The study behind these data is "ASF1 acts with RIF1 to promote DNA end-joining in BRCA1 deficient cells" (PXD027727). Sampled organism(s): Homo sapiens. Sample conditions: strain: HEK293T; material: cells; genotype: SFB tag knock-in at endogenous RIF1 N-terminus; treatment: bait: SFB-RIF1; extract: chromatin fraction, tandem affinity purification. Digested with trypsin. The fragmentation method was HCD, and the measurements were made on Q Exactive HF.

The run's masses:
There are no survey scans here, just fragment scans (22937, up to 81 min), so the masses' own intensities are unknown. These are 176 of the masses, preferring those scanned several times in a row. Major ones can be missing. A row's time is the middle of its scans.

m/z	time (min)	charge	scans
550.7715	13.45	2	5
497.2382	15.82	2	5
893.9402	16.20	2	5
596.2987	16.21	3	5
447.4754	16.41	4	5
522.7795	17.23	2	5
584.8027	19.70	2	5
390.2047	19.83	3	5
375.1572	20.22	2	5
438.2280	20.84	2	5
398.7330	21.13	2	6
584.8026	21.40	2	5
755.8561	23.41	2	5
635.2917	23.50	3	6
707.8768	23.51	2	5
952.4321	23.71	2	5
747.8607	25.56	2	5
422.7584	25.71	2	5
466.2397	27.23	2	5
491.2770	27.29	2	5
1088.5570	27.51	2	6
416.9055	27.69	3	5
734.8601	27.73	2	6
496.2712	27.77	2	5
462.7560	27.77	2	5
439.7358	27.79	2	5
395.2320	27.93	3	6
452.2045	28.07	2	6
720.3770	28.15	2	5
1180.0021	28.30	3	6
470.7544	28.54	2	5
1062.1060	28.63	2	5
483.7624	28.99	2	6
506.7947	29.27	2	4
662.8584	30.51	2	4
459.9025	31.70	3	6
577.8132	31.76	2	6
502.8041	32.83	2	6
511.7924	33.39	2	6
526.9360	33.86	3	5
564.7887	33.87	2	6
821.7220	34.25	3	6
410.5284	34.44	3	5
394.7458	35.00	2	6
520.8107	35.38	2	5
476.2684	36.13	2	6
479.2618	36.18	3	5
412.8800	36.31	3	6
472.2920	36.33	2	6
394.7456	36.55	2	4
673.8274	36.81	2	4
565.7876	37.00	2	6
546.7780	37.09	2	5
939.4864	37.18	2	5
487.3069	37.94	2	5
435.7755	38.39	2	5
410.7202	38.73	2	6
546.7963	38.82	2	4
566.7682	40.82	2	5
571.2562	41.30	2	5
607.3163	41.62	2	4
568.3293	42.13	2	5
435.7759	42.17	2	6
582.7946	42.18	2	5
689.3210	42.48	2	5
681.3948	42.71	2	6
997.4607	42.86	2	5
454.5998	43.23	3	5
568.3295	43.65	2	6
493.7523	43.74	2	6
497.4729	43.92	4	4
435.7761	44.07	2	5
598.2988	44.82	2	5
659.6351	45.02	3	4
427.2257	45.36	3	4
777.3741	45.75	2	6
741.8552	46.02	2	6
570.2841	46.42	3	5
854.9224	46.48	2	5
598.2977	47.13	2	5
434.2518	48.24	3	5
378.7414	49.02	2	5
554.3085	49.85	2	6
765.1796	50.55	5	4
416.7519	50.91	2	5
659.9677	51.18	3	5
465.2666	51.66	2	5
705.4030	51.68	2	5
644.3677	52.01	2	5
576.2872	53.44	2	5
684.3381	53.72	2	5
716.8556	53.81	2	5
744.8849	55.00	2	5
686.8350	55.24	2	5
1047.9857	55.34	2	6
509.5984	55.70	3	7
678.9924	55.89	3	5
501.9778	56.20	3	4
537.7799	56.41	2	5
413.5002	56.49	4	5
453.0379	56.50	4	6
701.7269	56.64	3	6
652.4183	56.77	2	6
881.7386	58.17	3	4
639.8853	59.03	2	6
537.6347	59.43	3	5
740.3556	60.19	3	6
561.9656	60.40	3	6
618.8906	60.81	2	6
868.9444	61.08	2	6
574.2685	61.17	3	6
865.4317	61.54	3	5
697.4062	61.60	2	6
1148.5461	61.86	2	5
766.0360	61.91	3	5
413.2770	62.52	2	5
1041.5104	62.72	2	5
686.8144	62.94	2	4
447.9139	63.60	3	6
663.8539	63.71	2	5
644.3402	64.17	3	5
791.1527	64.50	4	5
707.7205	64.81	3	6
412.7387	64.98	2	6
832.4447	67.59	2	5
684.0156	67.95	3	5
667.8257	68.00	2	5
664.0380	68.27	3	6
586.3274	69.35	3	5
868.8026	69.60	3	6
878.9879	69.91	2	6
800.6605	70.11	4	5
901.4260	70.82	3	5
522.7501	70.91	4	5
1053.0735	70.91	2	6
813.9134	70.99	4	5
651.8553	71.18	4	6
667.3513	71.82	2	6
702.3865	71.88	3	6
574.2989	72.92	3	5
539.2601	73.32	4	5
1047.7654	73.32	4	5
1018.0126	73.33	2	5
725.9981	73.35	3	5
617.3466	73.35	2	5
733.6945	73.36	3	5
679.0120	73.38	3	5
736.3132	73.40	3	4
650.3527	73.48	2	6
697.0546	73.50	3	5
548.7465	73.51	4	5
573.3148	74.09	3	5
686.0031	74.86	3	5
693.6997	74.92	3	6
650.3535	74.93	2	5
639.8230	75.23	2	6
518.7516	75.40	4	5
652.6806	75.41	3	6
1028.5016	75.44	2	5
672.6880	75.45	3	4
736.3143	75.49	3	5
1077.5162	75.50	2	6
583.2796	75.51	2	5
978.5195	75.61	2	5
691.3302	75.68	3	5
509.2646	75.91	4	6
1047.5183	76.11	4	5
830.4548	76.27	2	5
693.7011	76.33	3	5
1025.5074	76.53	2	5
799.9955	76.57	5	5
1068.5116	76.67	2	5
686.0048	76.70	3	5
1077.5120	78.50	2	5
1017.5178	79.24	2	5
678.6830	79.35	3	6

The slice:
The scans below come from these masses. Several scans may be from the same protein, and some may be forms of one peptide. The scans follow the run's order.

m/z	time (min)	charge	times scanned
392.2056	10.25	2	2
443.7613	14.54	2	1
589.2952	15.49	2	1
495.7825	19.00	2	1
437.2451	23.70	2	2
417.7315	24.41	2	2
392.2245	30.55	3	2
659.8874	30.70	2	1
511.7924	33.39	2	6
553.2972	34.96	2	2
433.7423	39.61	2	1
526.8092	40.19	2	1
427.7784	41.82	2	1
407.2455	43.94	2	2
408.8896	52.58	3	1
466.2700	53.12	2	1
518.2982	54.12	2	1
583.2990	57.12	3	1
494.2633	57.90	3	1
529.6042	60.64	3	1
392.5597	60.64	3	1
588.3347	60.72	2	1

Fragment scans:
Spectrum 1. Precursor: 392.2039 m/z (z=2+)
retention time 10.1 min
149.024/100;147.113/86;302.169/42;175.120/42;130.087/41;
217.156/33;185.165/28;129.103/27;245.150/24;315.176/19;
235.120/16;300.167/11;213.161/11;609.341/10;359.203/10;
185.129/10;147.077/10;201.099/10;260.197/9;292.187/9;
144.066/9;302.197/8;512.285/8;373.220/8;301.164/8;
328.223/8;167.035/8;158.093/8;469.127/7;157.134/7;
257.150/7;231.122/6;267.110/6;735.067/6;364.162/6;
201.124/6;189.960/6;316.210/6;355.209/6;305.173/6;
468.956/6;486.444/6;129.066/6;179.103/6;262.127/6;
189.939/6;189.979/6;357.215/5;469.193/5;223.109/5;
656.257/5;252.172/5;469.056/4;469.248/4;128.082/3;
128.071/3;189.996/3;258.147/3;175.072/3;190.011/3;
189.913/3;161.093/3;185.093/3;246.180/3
Ranking: {"SSPHEVK": "90%"}
Ions assigned: 129.103 y1-H2O, 130.087 y1-NH3, 147.077 a2, 147.113 y1, 175.072 b2, 246.180 y2, 305.173 y5(2+), 357.215 y3-H2O, 364.162 int. PHE, 512.285 y4, 609.341 y5

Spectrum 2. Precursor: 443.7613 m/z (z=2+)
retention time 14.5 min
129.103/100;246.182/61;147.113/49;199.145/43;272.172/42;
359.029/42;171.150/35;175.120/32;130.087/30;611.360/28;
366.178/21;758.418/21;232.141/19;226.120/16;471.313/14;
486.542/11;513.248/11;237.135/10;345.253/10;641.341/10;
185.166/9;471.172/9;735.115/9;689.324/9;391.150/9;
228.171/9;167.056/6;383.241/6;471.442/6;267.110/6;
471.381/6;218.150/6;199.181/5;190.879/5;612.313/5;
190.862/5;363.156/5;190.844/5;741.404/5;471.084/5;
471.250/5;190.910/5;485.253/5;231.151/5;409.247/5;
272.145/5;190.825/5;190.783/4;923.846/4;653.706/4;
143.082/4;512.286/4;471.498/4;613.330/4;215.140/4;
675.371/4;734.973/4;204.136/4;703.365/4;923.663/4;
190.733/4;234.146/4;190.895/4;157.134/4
Ranking: {"KFVEHVK": "99%"}
Ions assigned: 129.103 y1-H2O, 130.087 y1-NH3, 147.113 y1, 228.171 y2-H2O, 246.182 y2, 366.178 int. VEH, 383.241 y3, 512.286 y4, 513.248 int. FVEH, 611.360 y5, 641.341 b5, 741.404 y6-NH3, 758.418 y6

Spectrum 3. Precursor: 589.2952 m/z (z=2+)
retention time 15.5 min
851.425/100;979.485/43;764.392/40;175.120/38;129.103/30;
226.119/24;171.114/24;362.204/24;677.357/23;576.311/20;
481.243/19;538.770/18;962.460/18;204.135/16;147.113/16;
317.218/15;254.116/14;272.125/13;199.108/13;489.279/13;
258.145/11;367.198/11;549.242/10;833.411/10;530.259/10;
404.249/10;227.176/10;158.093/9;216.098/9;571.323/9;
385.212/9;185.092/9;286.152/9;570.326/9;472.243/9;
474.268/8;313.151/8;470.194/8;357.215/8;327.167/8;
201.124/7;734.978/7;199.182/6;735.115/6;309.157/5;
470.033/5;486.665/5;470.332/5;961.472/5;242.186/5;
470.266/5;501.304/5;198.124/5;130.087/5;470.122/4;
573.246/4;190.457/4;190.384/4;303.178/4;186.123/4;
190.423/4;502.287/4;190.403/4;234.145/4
Ranking: {"TPQSSTSSVQR": "99%"}
Ions assigned: 158.093 y1-NH3, 171.114 a2, 175.120 y1, 198.124 int. PQ-CO, 199.108 b2, 216.098 int. QS, 226.119 int. PQ, 286.152 y2-NH3, 303.178 y2, 309.157 b3-H2O, 313.151 int. PQS, 327.167 b3, 481.243 y9-H2O(2+), 489.279 y4, 530.259 y10-NH3(2+), 538.770 y10(2+), 576.311 y5, 677.357 y6, 764.392 y7, 833.411 y8-H2O, 851.425 y8, 961.472 y9-H2O, 962.460 y9-NH3, 979.485 y9

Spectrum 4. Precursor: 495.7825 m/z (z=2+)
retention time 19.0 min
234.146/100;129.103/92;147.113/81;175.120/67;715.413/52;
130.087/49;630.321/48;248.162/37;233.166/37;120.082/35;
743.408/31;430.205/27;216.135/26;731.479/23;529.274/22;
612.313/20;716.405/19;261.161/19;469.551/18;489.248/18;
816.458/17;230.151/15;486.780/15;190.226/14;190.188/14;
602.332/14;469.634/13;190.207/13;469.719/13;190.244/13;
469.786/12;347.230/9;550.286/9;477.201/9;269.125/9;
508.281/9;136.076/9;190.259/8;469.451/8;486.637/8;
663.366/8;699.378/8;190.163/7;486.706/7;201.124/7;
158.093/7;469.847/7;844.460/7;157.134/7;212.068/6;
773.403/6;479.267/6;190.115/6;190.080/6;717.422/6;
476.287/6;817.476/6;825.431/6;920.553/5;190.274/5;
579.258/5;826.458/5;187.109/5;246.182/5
Ranking: {"RSGEVTLTK": "99%"}
Ions assigned: 129.103 y1-H2O, 130.087 y1-NH3, 147.113 y1, 230.151 y2-H2O, 248.162 y2, 430.205 b4, 486.780 precursor-H2O(2+), 529.274 b5, 602.332 a6, 612.313 b6-H2O, 630.321 b6, 715.413 a7, 743.408 b7, 816.458 y8-H2O, 844.460 b8

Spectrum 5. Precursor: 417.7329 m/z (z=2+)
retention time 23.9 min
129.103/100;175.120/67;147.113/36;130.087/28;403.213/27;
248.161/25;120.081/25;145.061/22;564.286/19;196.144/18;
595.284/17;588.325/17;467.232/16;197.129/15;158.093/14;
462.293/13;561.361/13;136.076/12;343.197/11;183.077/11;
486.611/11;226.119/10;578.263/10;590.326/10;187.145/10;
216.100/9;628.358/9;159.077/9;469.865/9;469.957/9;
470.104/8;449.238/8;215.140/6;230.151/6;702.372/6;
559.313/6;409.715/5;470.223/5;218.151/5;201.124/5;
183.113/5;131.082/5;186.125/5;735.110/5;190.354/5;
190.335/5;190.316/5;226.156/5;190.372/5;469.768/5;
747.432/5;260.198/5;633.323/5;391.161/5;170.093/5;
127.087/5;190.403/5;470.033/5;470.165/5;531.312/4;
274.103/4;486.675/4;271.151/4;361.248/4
Against scan 4, this peptide measures about 156.10 Da lighter. Recurring here: that scan's y1 and y2. Shifted by that mass: scan 4's b4 to 274.103 (b3 here).
Ranking: {"SGEVTLTK": "99%"}
Ions assigned: 129.103 y1-H2O, 130.087 y1-NH3, 145.061 b2, 147.113 y1, 230.151 y2-H2O, 248.161 y2, 274.103 b3, 361.248 y3, 462.293 y4, 561.361 y5, 747.432 y7

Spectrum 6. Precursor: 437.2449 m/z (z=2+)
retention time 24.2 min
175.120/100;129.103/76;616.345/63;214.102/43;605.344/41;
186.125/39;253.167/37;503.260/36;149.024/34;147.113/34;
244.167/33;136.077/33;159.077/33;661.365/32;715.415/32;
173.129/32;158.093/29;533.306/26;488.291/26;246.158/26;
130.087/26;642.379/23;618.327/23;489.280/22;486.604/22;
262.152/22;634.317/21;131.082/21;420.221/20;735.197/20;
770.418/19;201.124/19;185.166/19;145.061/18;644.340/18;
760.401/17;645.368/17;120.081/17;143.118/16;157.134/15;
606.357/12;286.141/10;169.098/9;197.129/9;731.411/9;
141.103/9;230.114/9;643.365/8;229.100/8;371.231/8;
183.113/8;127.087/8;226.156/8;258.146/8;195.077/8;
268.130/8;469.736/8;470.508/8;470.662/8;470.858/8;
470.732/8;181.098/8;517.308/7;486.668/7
Ranking: {"SAVLQEAR": "60%", "other": "40%"}
Ions assigned: 131.082 a2, 158.093 y1-NH3, 159.077 b2, 175.120 y1, 246.158 y2, 258.146 b3, 371.231 b4, 503.260 y4, 616.345 y5, 715.415 y6

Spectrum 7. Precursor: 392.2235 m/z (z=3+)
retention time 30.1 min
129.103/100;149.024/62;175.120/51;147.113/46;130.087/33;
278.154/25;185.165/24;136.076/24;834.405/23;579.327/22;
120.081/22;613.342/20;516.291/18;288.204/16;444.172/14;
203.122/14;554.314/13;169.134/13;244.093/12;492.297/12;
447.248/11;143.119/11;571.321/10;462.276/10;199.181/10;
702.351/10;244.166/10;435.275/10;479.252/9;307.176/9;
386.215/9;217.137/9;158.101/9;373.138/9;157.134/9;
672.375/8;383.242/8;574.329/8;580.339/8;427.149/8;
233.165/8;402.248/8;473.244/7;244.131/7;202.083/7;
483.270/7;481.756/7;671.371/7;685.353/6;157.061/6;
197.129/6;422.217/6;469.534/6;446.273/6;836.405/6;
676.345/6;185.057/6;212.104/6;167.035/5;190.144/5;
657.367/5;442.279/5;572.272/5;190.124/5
Ranking: {"LVKDQEALMK": "99%"}
Ions assigned: 129.103 y1-H2O, 130.087 y1-NH3, 147.113 y1, 185.165 a2, 278.154 y2, 373.138 int. DQE, 386.215 precursor-H2O(3+), 444.172 int. DQEA, 462.276 y4, 473.244 y8-NH3(2+), 481.756 y8(2+), 702.351 y6-NH3, 834.405 y7

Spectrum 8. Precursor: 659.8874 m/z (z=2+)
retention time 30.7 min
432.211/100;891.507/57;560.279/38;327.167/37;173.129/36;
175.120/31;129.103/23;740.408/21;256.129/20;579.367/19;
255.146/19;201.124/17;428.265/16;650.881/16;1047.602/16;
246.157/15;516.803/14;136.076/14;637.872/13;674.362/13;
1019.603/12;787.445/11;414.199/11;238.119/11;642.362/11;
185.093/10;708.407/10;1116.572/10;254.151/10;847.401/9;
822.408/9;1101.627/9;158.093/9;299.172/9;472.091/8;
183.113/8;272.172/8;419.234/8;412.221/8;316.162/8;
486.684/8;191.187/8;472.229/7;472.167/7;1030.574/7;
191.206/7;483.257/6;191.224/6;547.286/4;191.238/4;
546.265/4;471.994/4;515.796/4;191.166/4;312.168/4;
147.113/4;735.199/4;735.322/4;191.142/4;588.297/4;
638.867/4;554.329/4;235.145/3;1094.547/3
Ranking: {"VTARPSQPPLPR": "99%"}
Ions assigned: 158.093 y1-NH3, 173.129 a2, 175.120 y1, 183.113 b2-H2O, 201.124 b2, 254.151 b3-H2O, 255.146 y2-NH3, 272.172 y2, 419.234 b8(2+), 428.265 b4, 579.367 y5, 650.881 precursor-H2O(2+), 740.408 b7, 891.507 y8, 1019.603 a10, 1030.574 b10-NH3, 1047.602 b10, 1101.627 y10-NH3

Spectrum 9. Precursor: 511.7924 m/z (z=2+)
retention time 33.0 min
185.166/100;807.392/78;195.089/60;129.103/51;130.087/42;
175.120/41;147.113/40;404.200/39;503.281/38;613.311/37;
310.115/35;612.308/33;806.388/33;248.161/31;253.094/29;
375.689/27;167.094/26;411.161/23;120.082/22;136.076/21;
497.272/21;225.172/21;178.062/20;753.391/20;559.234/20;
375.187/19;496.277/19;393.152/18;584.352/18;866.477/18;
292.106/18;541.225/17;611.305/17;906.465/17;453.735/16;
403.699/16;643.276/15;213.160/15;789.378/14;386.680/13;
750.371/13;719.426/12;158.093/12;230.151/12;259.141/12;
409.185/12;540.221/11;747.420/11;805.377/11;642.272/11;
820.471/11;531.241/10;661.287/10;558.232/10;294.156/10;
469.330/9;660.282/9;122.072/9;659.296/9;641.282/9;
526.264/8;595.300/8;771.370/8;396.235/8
Ranking: {"RLNISYTR": "90%"}
Ions assigned: 136.076 immonium Y, 158.093 y1-NH3, 175.120 y1, 259.141 y2-NH3, 503.281 precursor-NH3(2+), 526.264 y4, 584.352 b5, 719.426 a6, 747.420 b6, 753.391 y6, 866.477 y7

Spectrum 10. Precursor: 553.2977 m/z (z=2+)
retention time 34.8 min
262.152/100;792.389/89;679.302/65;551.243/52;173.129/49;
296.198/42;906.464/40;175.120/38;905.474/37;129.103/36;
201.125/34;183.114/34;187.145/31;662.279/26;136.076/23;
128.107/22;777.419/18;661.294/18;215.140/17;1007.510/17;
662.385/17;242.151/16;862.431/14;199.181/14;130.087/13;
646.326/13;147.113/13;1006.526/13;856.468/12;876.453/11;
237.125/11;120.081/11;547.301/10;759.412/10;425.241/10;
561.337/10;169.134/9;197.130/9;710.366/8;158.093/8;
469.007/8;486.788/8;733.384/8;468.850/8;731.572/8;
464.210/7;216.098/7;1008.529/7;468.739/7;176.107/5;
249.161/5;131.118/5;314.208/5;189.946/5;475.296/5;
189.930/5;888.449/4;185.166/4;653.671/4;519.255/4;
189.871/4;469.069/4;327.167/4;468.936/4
Ranking: {"VTILQSSDSR": "99%"}
Ions assigned: 158.093 y1-NH3, 173.129 a2, 175.120 y1, 183.114 b2-H2O, 187.145 int. TI-CO, 197.130 int. TI-H2O, 201.125 b2, 215.140 int. TI, 216.098 int. QS, 242.151 int. LQ, 262.152 y2, 296.198 b3-H2O, 314.208 b3, 464.210 y4, 551.243 y5, 661.294 y6-H2O, 662.279 y6-NH3, 679.302 y6, 792.389 y7, 888.449 y8-NH3, 905.474 y8, 1006.526 y9

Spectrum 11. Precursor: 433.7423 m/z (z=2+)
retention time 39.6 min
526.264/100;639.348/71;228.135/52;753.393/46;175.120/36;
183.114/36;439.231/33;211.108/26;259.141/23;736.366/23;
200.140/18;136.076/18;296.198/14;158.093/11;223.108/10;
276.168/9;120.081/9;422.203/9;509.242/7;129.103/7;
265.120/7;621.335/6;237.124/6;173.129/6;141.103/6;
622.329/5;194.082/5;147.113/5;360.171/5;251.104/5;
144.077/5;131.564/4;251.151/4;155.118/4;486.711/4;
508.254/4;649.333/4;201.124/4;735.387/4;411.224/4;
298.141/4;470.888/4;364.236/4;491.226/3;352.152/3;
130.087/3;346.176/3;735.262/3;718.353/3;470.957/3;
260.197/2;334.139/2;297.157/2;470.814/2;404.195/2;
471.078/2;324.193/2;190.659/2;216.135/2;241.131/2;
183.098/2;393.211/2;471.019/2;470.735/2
Relative to scan 9, the neutral mass is about 156.10 Da lighter. Recurring here: that scan's y1, y4 and y6.
Ranking: {"LNISYTR": "99%"}
Ions assigned: 136.076 immonium Y, 158.093 y1-NH3, 173.129 int. IS-CO, 175.120 y1, 183.114 int. IS-H2O, 200.140 a2, 201.124 int. IS, 211.108 b2-NH3, 223.108 int. SY-CO, 228.135 b2, 237.124 int. YT-CO, 251.104 int. SY, 259.141 y2-NH3, 265.120 int. YT, 276.168 y2, 324.193 b3-NH3, 334.139 int. SYT-H2O, 352.152 int. SYT, 411.224 b4-NH3, 422.203 y3-NH3, 439.231 y3, 508.254 y4-H2O, 509.242 y4-NH3, 526.264 y4, 621.335 y5-H2O, 639.348 y5, 735.387 y6-H2O, 736.366 y6-NH3, 753.393 y6

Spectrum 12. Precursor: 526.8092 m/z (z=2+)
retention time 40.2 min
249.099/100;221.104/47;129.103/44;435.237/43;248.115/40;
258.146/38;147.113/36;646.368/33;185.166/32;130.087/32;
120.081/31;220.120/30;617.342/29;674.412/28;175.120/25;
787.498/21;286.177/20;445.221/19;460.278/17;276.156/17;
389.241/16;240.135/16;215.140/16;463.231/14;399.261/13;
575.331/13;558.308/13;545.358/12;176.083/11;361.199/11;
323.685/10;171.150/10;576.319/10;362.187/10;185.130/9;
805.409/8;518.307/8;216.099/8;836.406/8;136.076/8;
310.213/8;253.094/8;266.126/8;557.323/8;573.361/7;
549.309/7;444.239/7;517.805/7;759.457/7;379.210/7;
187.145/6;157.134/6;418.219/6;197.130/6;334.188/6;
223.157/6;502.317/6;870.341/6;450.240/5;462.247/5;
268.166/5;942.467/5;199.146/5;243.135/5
Ranking: {"QHITLALEK": "99%"}
Ions assigned: 129.103 y1-H2O, 130.087 y1-NH3, 147.113 y1, 157.134 int. LA-CO, 185.130 int. LA, 187.145 int. IT-CO, 197.130 int. IT-H2O, 215.140 int. IT, 243.135 int. LE, 248.115 b2-H2O, 249.099 b2-NH3, 258.146 y2-H2O, 266.126 b2, 268.166 int. TLA-H2O, 276.156 y2, 286.177 int. TLA, 323.685 b6-H2O(2+), 361.199 b3-H2O, 362.187 b3-NH3, 379.210 b3, 389.241 y3, 399.261 int. ITLA, 460.278 y4, 462.247 b4-H2O, 463.231 b4-NH3, 517.805 precursor-H2O(2+), 518.307 precursor-H2O(2+) isotope, 573.361 y5, 575.331 b5-H2O, 576.319 b5-NH3, 646.368 b6-H2O, 674.412 y6, 759.457 b7-H2O, 787.498 y7

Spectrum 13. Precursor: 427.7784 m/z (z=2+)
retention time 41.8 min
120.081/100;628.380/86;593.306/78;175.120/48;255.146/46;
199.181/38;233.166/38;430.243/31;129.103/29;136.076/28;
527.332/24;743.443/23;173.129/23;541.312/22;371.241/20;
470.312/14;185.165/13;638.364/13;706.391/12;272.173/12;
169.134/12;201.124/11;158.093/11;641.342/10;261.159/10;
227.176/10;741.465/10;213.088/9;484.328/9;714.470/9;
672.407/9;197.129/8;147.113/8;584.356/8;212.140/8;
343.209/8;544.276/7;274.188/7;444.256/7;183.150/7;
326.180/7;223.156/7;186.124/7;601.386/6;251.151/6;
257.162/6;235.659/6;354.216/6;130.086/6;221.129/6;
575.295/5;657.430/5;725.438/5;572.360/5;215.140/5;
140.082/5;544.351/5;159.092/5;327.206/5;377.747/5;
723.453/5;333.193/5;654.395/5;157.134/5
Ranking: {"LLTGPVVR": "50%", "ILTGPVVR": "50%"}
Mass alone cannot separate the I and L versions.
Ions assigned (best match): 158.093 y1-NH3, 175.120 y1, 199.181 a2, 227.176 b2, 235.659 y4(2+), 257.162 y2-NH3, 274.188 y2, 470.312 y4, 527.332 y5, 628.380 y6, 723.453 y7-H2O, 741.465 y7

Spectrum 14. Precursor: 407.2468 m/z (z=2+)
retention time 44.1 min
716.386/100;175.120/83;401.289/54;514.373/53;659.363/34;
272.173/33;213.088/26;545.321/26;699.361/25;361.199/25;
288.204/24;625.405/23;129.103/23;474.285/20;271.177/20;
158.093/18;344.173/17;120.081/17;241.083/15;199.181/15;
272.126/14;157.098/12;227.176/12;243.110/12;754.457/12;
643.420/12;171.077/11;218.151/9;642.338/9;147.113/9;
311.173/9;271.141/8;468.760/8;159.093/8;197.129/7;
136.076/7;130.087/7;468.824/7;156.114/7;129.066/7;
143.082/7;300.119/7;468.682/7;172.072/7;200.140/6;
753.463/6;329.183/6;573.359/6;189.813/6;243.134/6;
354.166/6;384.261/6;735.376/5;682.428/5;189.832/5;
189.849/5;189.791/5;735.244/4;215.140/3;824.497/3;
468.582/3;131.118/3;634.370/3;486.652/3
Ranking: {"[-17.0265]-QTLSILR": "25%", "[-17.0265]-QTSLILR": "5%", "other": "70%"}
The peaks leave doubt about the order of one residue pair.
Ions assigned (best match): 158.093 y1-NH3, 175.120 y1, 213.088 b2, 271.177 y2-NH3, 288.204 y2, 384.261 y3-NH3, 401.289 y3

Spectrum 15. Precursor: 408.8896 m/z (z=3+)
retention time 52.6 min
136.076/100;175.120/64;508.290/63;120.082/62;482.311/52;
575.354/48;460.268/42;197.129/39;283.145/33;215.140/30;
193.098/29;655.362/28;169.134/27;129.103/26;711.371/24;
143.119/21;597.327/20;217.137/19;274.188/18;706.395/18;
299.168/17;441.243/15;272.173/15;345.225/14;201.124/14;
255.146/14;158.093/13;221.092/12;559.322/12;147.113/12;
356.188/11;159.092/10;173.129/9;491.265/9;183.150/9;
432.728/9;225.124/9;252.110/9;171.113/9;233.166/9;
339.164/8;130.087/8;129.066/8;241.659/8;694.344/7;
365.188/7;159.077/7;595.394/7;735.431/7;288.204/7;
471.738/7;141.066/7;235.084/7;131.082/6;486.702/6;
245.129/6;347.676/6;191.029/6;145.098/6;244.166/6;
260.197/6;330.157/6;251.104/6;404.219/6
Ranking: {"ELTGLNHWVR": "99%"}
Ions assigned: 158.093 y1-NH3, 159.092 immonium W, 175.120 y1, 215.140 a2, 225.124 b2-H2O, 274.188 y2, 299.168 y4(2+), 347.676 y5-NH3(2+), 356.188 y5(2+), 404.219 y6-NH3(2+), 432.728 y7-NH3(2+), 441.243 y7(2+), 460.268 y3, 597.327 y4, 694.344 y5-NH3, 711.371 y5

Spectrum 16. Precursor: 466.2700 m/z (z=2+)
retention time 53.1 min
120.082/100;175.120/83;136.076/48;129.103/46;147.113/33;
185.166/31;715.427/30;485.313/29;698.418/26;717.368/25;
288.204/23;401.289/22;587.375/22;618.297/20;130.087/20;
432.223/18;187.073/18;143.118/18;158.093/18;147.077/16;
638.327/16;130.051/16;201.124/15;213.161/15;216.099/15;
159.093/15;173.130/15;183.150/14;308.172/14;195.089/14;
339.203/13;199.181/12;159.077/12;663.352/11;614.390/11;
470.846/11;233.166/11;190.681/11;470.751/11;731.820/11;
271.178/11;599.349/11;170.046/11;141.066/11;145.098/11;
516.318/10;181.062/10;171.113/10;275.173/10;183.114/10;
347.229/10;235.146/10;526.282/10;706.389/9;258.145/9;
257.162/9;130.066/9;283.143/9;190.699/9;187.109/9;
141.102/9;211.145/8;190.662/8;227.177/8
Ranking: unidentified

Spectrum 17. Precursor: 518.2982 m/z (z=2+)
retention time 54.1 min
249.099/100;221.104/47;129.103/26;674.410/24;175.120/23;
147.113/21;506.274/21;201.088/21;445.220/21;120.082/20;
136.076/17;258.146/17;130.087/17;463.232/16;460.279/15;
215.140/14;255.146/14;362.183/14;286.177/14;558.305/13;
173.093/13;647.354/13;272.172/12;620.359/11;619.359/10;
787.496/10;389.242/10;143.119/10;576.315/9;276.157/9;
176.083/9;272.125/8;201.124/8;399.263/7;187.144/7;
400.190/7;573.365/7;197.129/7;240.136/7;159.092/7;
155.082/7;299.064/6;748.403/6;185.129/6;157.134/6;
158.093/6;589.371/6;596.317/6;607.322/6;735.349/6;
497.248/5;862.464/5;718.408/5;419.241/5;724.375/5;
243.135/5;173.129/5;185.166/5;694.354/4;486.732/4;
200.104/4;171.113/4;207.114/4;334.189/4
Compared with scan 12, the neutral mass is about 17.02 Da lighter. Recurring here: that scan's y1, y2, y3, y4, y5, y6 and y7. Moved by the same mass: scan 12's b2 to 249.099, b3 to 362.183.
Ranking: {"[-17.0265]-QHITLALEK": "99%"}
Ions assigned: 129.103 y1-H2O, 130.087 y1-NH3, 147.113 y1, 157.134 int. LA-CO, 185.129 int. LA, 187.144 int. IT-CO, 197.129 int. IT-H2O, 215.140 int. IT, 221.104 a2, 243.135 int. LE, 249.099 b2, 258.146 y2-H2O, 276.157 y2, 286.177 int. TLA, 334.189 a3, 362.183 b3, 389.242 y3, 399.263 int. ITLA, 445.220 b4-H2O, 460.279 y4, 463.232 b4, 558.305 b5-H2O, 573.365 y5, 576.315 b5, 619.359 a6, 647.354 b6, 674.410 y6, 787.496 y7

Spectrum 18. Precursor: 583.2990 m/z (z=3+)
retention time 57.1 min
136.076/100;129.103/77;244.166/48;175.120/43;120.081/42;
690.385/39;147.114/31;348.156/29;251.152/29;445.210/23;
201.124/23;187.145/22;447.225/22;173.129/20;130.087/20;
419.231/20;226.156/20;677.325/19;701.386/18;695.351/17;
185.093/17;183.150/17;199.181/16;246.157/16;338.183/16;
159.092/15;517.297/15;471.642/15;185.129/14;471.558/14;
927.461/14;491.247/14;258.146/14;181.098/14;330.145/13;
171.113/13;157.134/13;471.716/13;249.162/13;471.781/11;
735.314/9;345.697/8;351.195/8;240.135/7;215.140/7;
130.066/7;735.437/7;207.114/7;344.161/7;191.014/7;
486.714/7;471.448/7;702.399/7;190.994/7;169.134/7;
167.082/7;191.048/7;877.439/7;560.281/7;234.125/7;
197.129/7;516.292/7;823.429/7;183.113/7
Ranking: {"LHPTYTVDMPSYVPK": "90%"}
Ions assigned: 129.103 y1-H2O, 130.087 y1-NH3, 136.076 immonium Y, 147.114 y1, 226.156 y2-H2O, 244.166 y2, 251.152 b2, 330.145 int. PSY-H2O, 345.697 y6(2+), 348.156 int. PSY, 447.225 int. PSYV, 560.281 y10-NH3(2+), 690.385 y6, 695.351 b6-H2O, 927.461 b8

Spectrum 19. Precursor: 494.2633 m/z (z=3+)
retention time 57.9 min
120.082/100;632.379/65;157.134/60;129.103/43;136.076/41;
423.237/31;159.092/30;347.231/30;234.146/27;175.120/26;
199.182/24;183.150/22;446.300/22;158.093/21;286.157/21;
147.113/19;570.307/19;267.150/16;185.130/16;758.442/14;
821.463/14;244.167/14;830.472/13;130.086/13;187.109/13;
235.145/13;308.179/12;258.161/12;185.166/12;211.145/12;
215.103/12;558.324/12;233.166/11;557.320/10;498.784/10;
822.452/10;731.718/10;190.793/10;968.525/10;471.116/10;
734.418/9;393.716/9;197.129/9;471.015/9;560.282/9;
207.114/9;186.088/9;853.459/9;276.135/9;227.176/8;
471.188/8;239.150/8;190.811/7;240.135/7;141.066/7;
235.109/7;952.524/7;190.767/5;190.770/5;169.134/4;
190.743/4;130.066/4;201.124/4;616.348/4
Ranking: {"NADVLFSSFQKPK": "90%"}
Ions assigned: 120.082 immonium F, 129.103 y1-H2O, 130.086 y1-NH3, 147.113 y1, 158.093 a2, 186.088 b2, 244.167 y2, 734.418 y6, 821.463 y7, 968.525 y8

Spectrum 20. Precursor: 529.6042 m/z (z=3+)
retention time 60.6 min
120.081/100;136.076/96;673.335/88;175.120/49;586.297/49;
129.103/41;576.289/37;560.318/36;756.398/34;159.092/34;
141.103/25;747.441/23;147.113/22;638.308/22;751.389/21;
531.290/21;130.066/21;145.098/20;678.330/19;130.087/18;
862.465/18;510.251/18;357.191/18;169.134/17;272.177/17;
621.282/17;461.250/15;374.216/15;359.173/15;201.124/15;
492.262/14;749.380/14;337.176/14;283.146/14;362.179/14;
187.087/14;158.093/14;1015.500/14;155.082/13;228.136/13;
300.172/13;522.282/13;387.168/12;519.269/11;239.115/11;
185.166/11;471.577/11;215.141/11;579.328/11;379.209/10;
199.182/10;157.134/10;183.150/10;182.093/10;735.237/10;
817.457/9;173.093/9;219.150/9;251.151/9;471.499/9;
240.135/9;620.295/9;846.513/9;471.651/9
Ranking: {"QLHMQLYPGWSAR": "99%"}
Ions assigned: 136.076 immonium Y, 158.093 y1-NH3, 159.092 immonium W, 175.120 y1, 337.176 y6(2+), 362.179 b3-NH3, 379.209 b3, 510.251 b4, 519.269 y4, 576.289 y5, 620.295 b5-H2O, 621.282 b5-NH3, 638.308 b5, 673.335 y6, 751.389 b6

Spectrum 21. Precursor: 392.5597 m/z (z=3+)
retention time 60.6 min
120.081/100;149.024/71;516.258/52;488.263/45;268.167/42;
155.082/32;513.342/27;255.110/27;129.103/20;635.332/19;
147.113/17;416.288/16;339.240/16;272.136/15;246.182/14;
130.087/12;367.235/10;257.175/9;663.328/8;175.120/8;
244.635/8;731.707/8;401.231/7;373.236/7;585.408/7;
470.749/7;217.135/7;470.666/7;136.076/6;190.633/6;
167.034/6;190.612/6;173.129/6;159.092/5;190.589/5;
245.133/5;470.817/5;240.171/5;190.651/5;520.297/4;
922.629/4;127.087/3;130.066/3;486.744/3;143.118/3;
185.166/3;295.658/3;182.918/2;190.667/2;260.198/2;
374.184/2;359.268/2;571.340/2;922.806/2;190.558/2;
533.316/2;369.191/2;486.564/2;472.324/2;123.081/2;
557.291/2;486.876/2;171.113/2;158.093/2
Ranking: {"DRPFFPGLVK": "99%"}
Ions assigned: 120.081 immonium F, 127.087 int. PG-CO, 129.103 y1-H2O, 130.087 y1-NH3, 143.118 int. GL-CO, 147.113 y1, 155.082 int. PG, 171.113 int. GL, 246.182 y2, 255.110 b2-NH3, 257.175 y5(2+), 268.167 int. PGL, 272.136 b2, 359.268 y3, 367.235 int. PGLV, 369.191 b3, 401.231 int. RPF, 416.288 y4, 488.263 a4, 513.342 y5, 516.258 b4, 635.332 a5, 663.328 b5

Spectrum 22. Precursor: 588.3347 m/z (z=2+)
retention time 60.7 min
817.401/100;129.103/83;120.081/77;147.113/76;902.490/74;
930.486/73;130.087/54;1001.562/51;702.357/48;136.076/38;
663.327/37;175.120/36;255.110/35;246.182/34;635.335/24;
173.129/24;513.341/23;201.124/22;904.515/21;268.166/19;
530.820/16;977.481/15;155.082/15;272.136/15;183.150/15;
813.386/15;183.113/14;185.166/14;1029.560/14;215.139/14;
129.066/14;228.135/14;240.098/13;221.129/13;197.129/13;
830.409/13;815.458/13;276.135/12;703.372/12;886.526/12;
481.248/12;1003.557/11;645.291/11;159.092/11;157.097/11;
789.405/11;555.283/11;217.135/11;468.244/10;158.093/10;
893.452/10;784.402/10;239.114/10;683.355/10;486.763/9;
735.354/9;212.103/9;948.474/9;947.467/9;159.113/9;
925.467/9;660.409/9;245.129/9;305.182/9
Same neutral mass as scan 21, at another charge and at about the same time. Shared peaks include that scan's b2, b5, y1, y2 and y5.
Ranking: {"DRPFFPGLVK": "99%"}
Ions assigned: 120.081 immonium F, 129.103 y1-H2O, 130.087 y1-NH3, 147.113 y1, 246.182 y2, 255.110 b2-NH3, 268.166 int. PGL, 272.136 b2, 513.341 y5, 530.820 y9(2+), 635.335 a5, 660.409 y6, 663.327 b5, 789.405 a7, 817.401 b7, 902.490 a8, 930.486 b8, 1001.562 a9, 1029.560 b9
Probable second peptide in the scan: VTFQFSYGTK (2+), giving 201.124 b2, 305.182 y3, 468.244 y4, 555.283 y5, 830.409 y7, 977.481 y8

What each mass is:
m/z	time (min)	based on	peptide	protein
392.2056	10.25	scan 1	SSPHEVK	SCML2
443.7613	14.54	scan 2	KFVEHVK	CIZ1
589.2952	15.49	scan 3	TPQSSTSSVQR	SCML2
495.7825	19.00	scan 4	RSGEVTLTK	EHMT2
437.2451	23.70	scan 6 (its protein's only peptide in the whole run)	SAVLQEAR (uncertain)	COPG2 (or a close relative), if the peptide is right (rests on one peptide)
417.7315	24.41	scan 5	SGEVTLTK	EHMT2
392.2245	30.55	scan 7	LVKDQEALMK	MYBBP1A
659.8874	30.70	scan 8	VTARPSQPPLPR	CIZ1
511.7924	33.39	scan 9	RLNISYTR	MCCC1
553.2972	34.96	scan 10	VTILQSSDSR	CIZ1
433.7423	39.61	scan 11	LNISYTR	MCCC1
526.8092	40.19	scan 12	QHITLALEK	IMMT
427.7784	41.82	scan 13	LLTGPVVR (I or L uncertain)	CHD7 (or a close relative)
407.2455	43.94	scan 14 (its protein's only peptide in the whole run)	[-17.0265]-QTLSILR (only a guess)	EML5, if the peptide is right (rests on one peptide)
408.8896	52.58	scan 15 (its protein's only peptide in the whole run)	ELTGLNHWVR	TRAF7 (rests on one peptide)
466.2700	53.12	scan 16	unknown	-
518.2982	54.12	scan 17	[-17.0265]-QHITLALEK	IMMT
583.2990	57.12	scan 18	LHPTYTVDMPSYVPK	CHD7
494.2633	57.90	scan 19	NADVLFSSFQKPK	CHD7
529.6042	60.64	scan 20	QLHMQLYPGWSAR	LEF1 (or a close relative)
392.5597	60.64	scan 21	DRPFFPGLVK	NME2 (or a close relative)
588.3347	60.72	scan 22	DRPFFPGLVK	NME2 (or a close relative)

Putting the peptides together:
- Scans 1 and 3: 2 peptides of Sex comb on midleg-like protein 2 (SCML2, Q9UQR0). These scans cover residues 20-30 and 593-599 of its 700 residues.
- Scans 2, 8 and 10: 3 peptides of Cip1-interacting zinc finger protein (CIZ1, Q9ULV3). These scans cover residues 550-559, 699-705 and 880-891 of its 898 residues.
- Scans 4 and 5: 2 peptides of Histone-lysine N-methyltransferase EHMT2 (EHMT2, Q96KQ7). These scans cover residues 245-253 of its 1210 residues.
- Scans 9 and 11: 2 peptides of Methylcrotonoyl-CoA carboxylase subunit alpha, mitochondrial (MCCC1, Q96RQ3). These scans cover residues 544-551 of its 725 residues.
- Scans 13, 18 and 19: 3 peptides of Chromodomain-helicase-DNA-binding protein 7 (CHD7, Q9P2D1). These scans cover residues 2597-2624 and 2703-2710 of its 2997 residues. 1 of the peptides could also come from a close relative.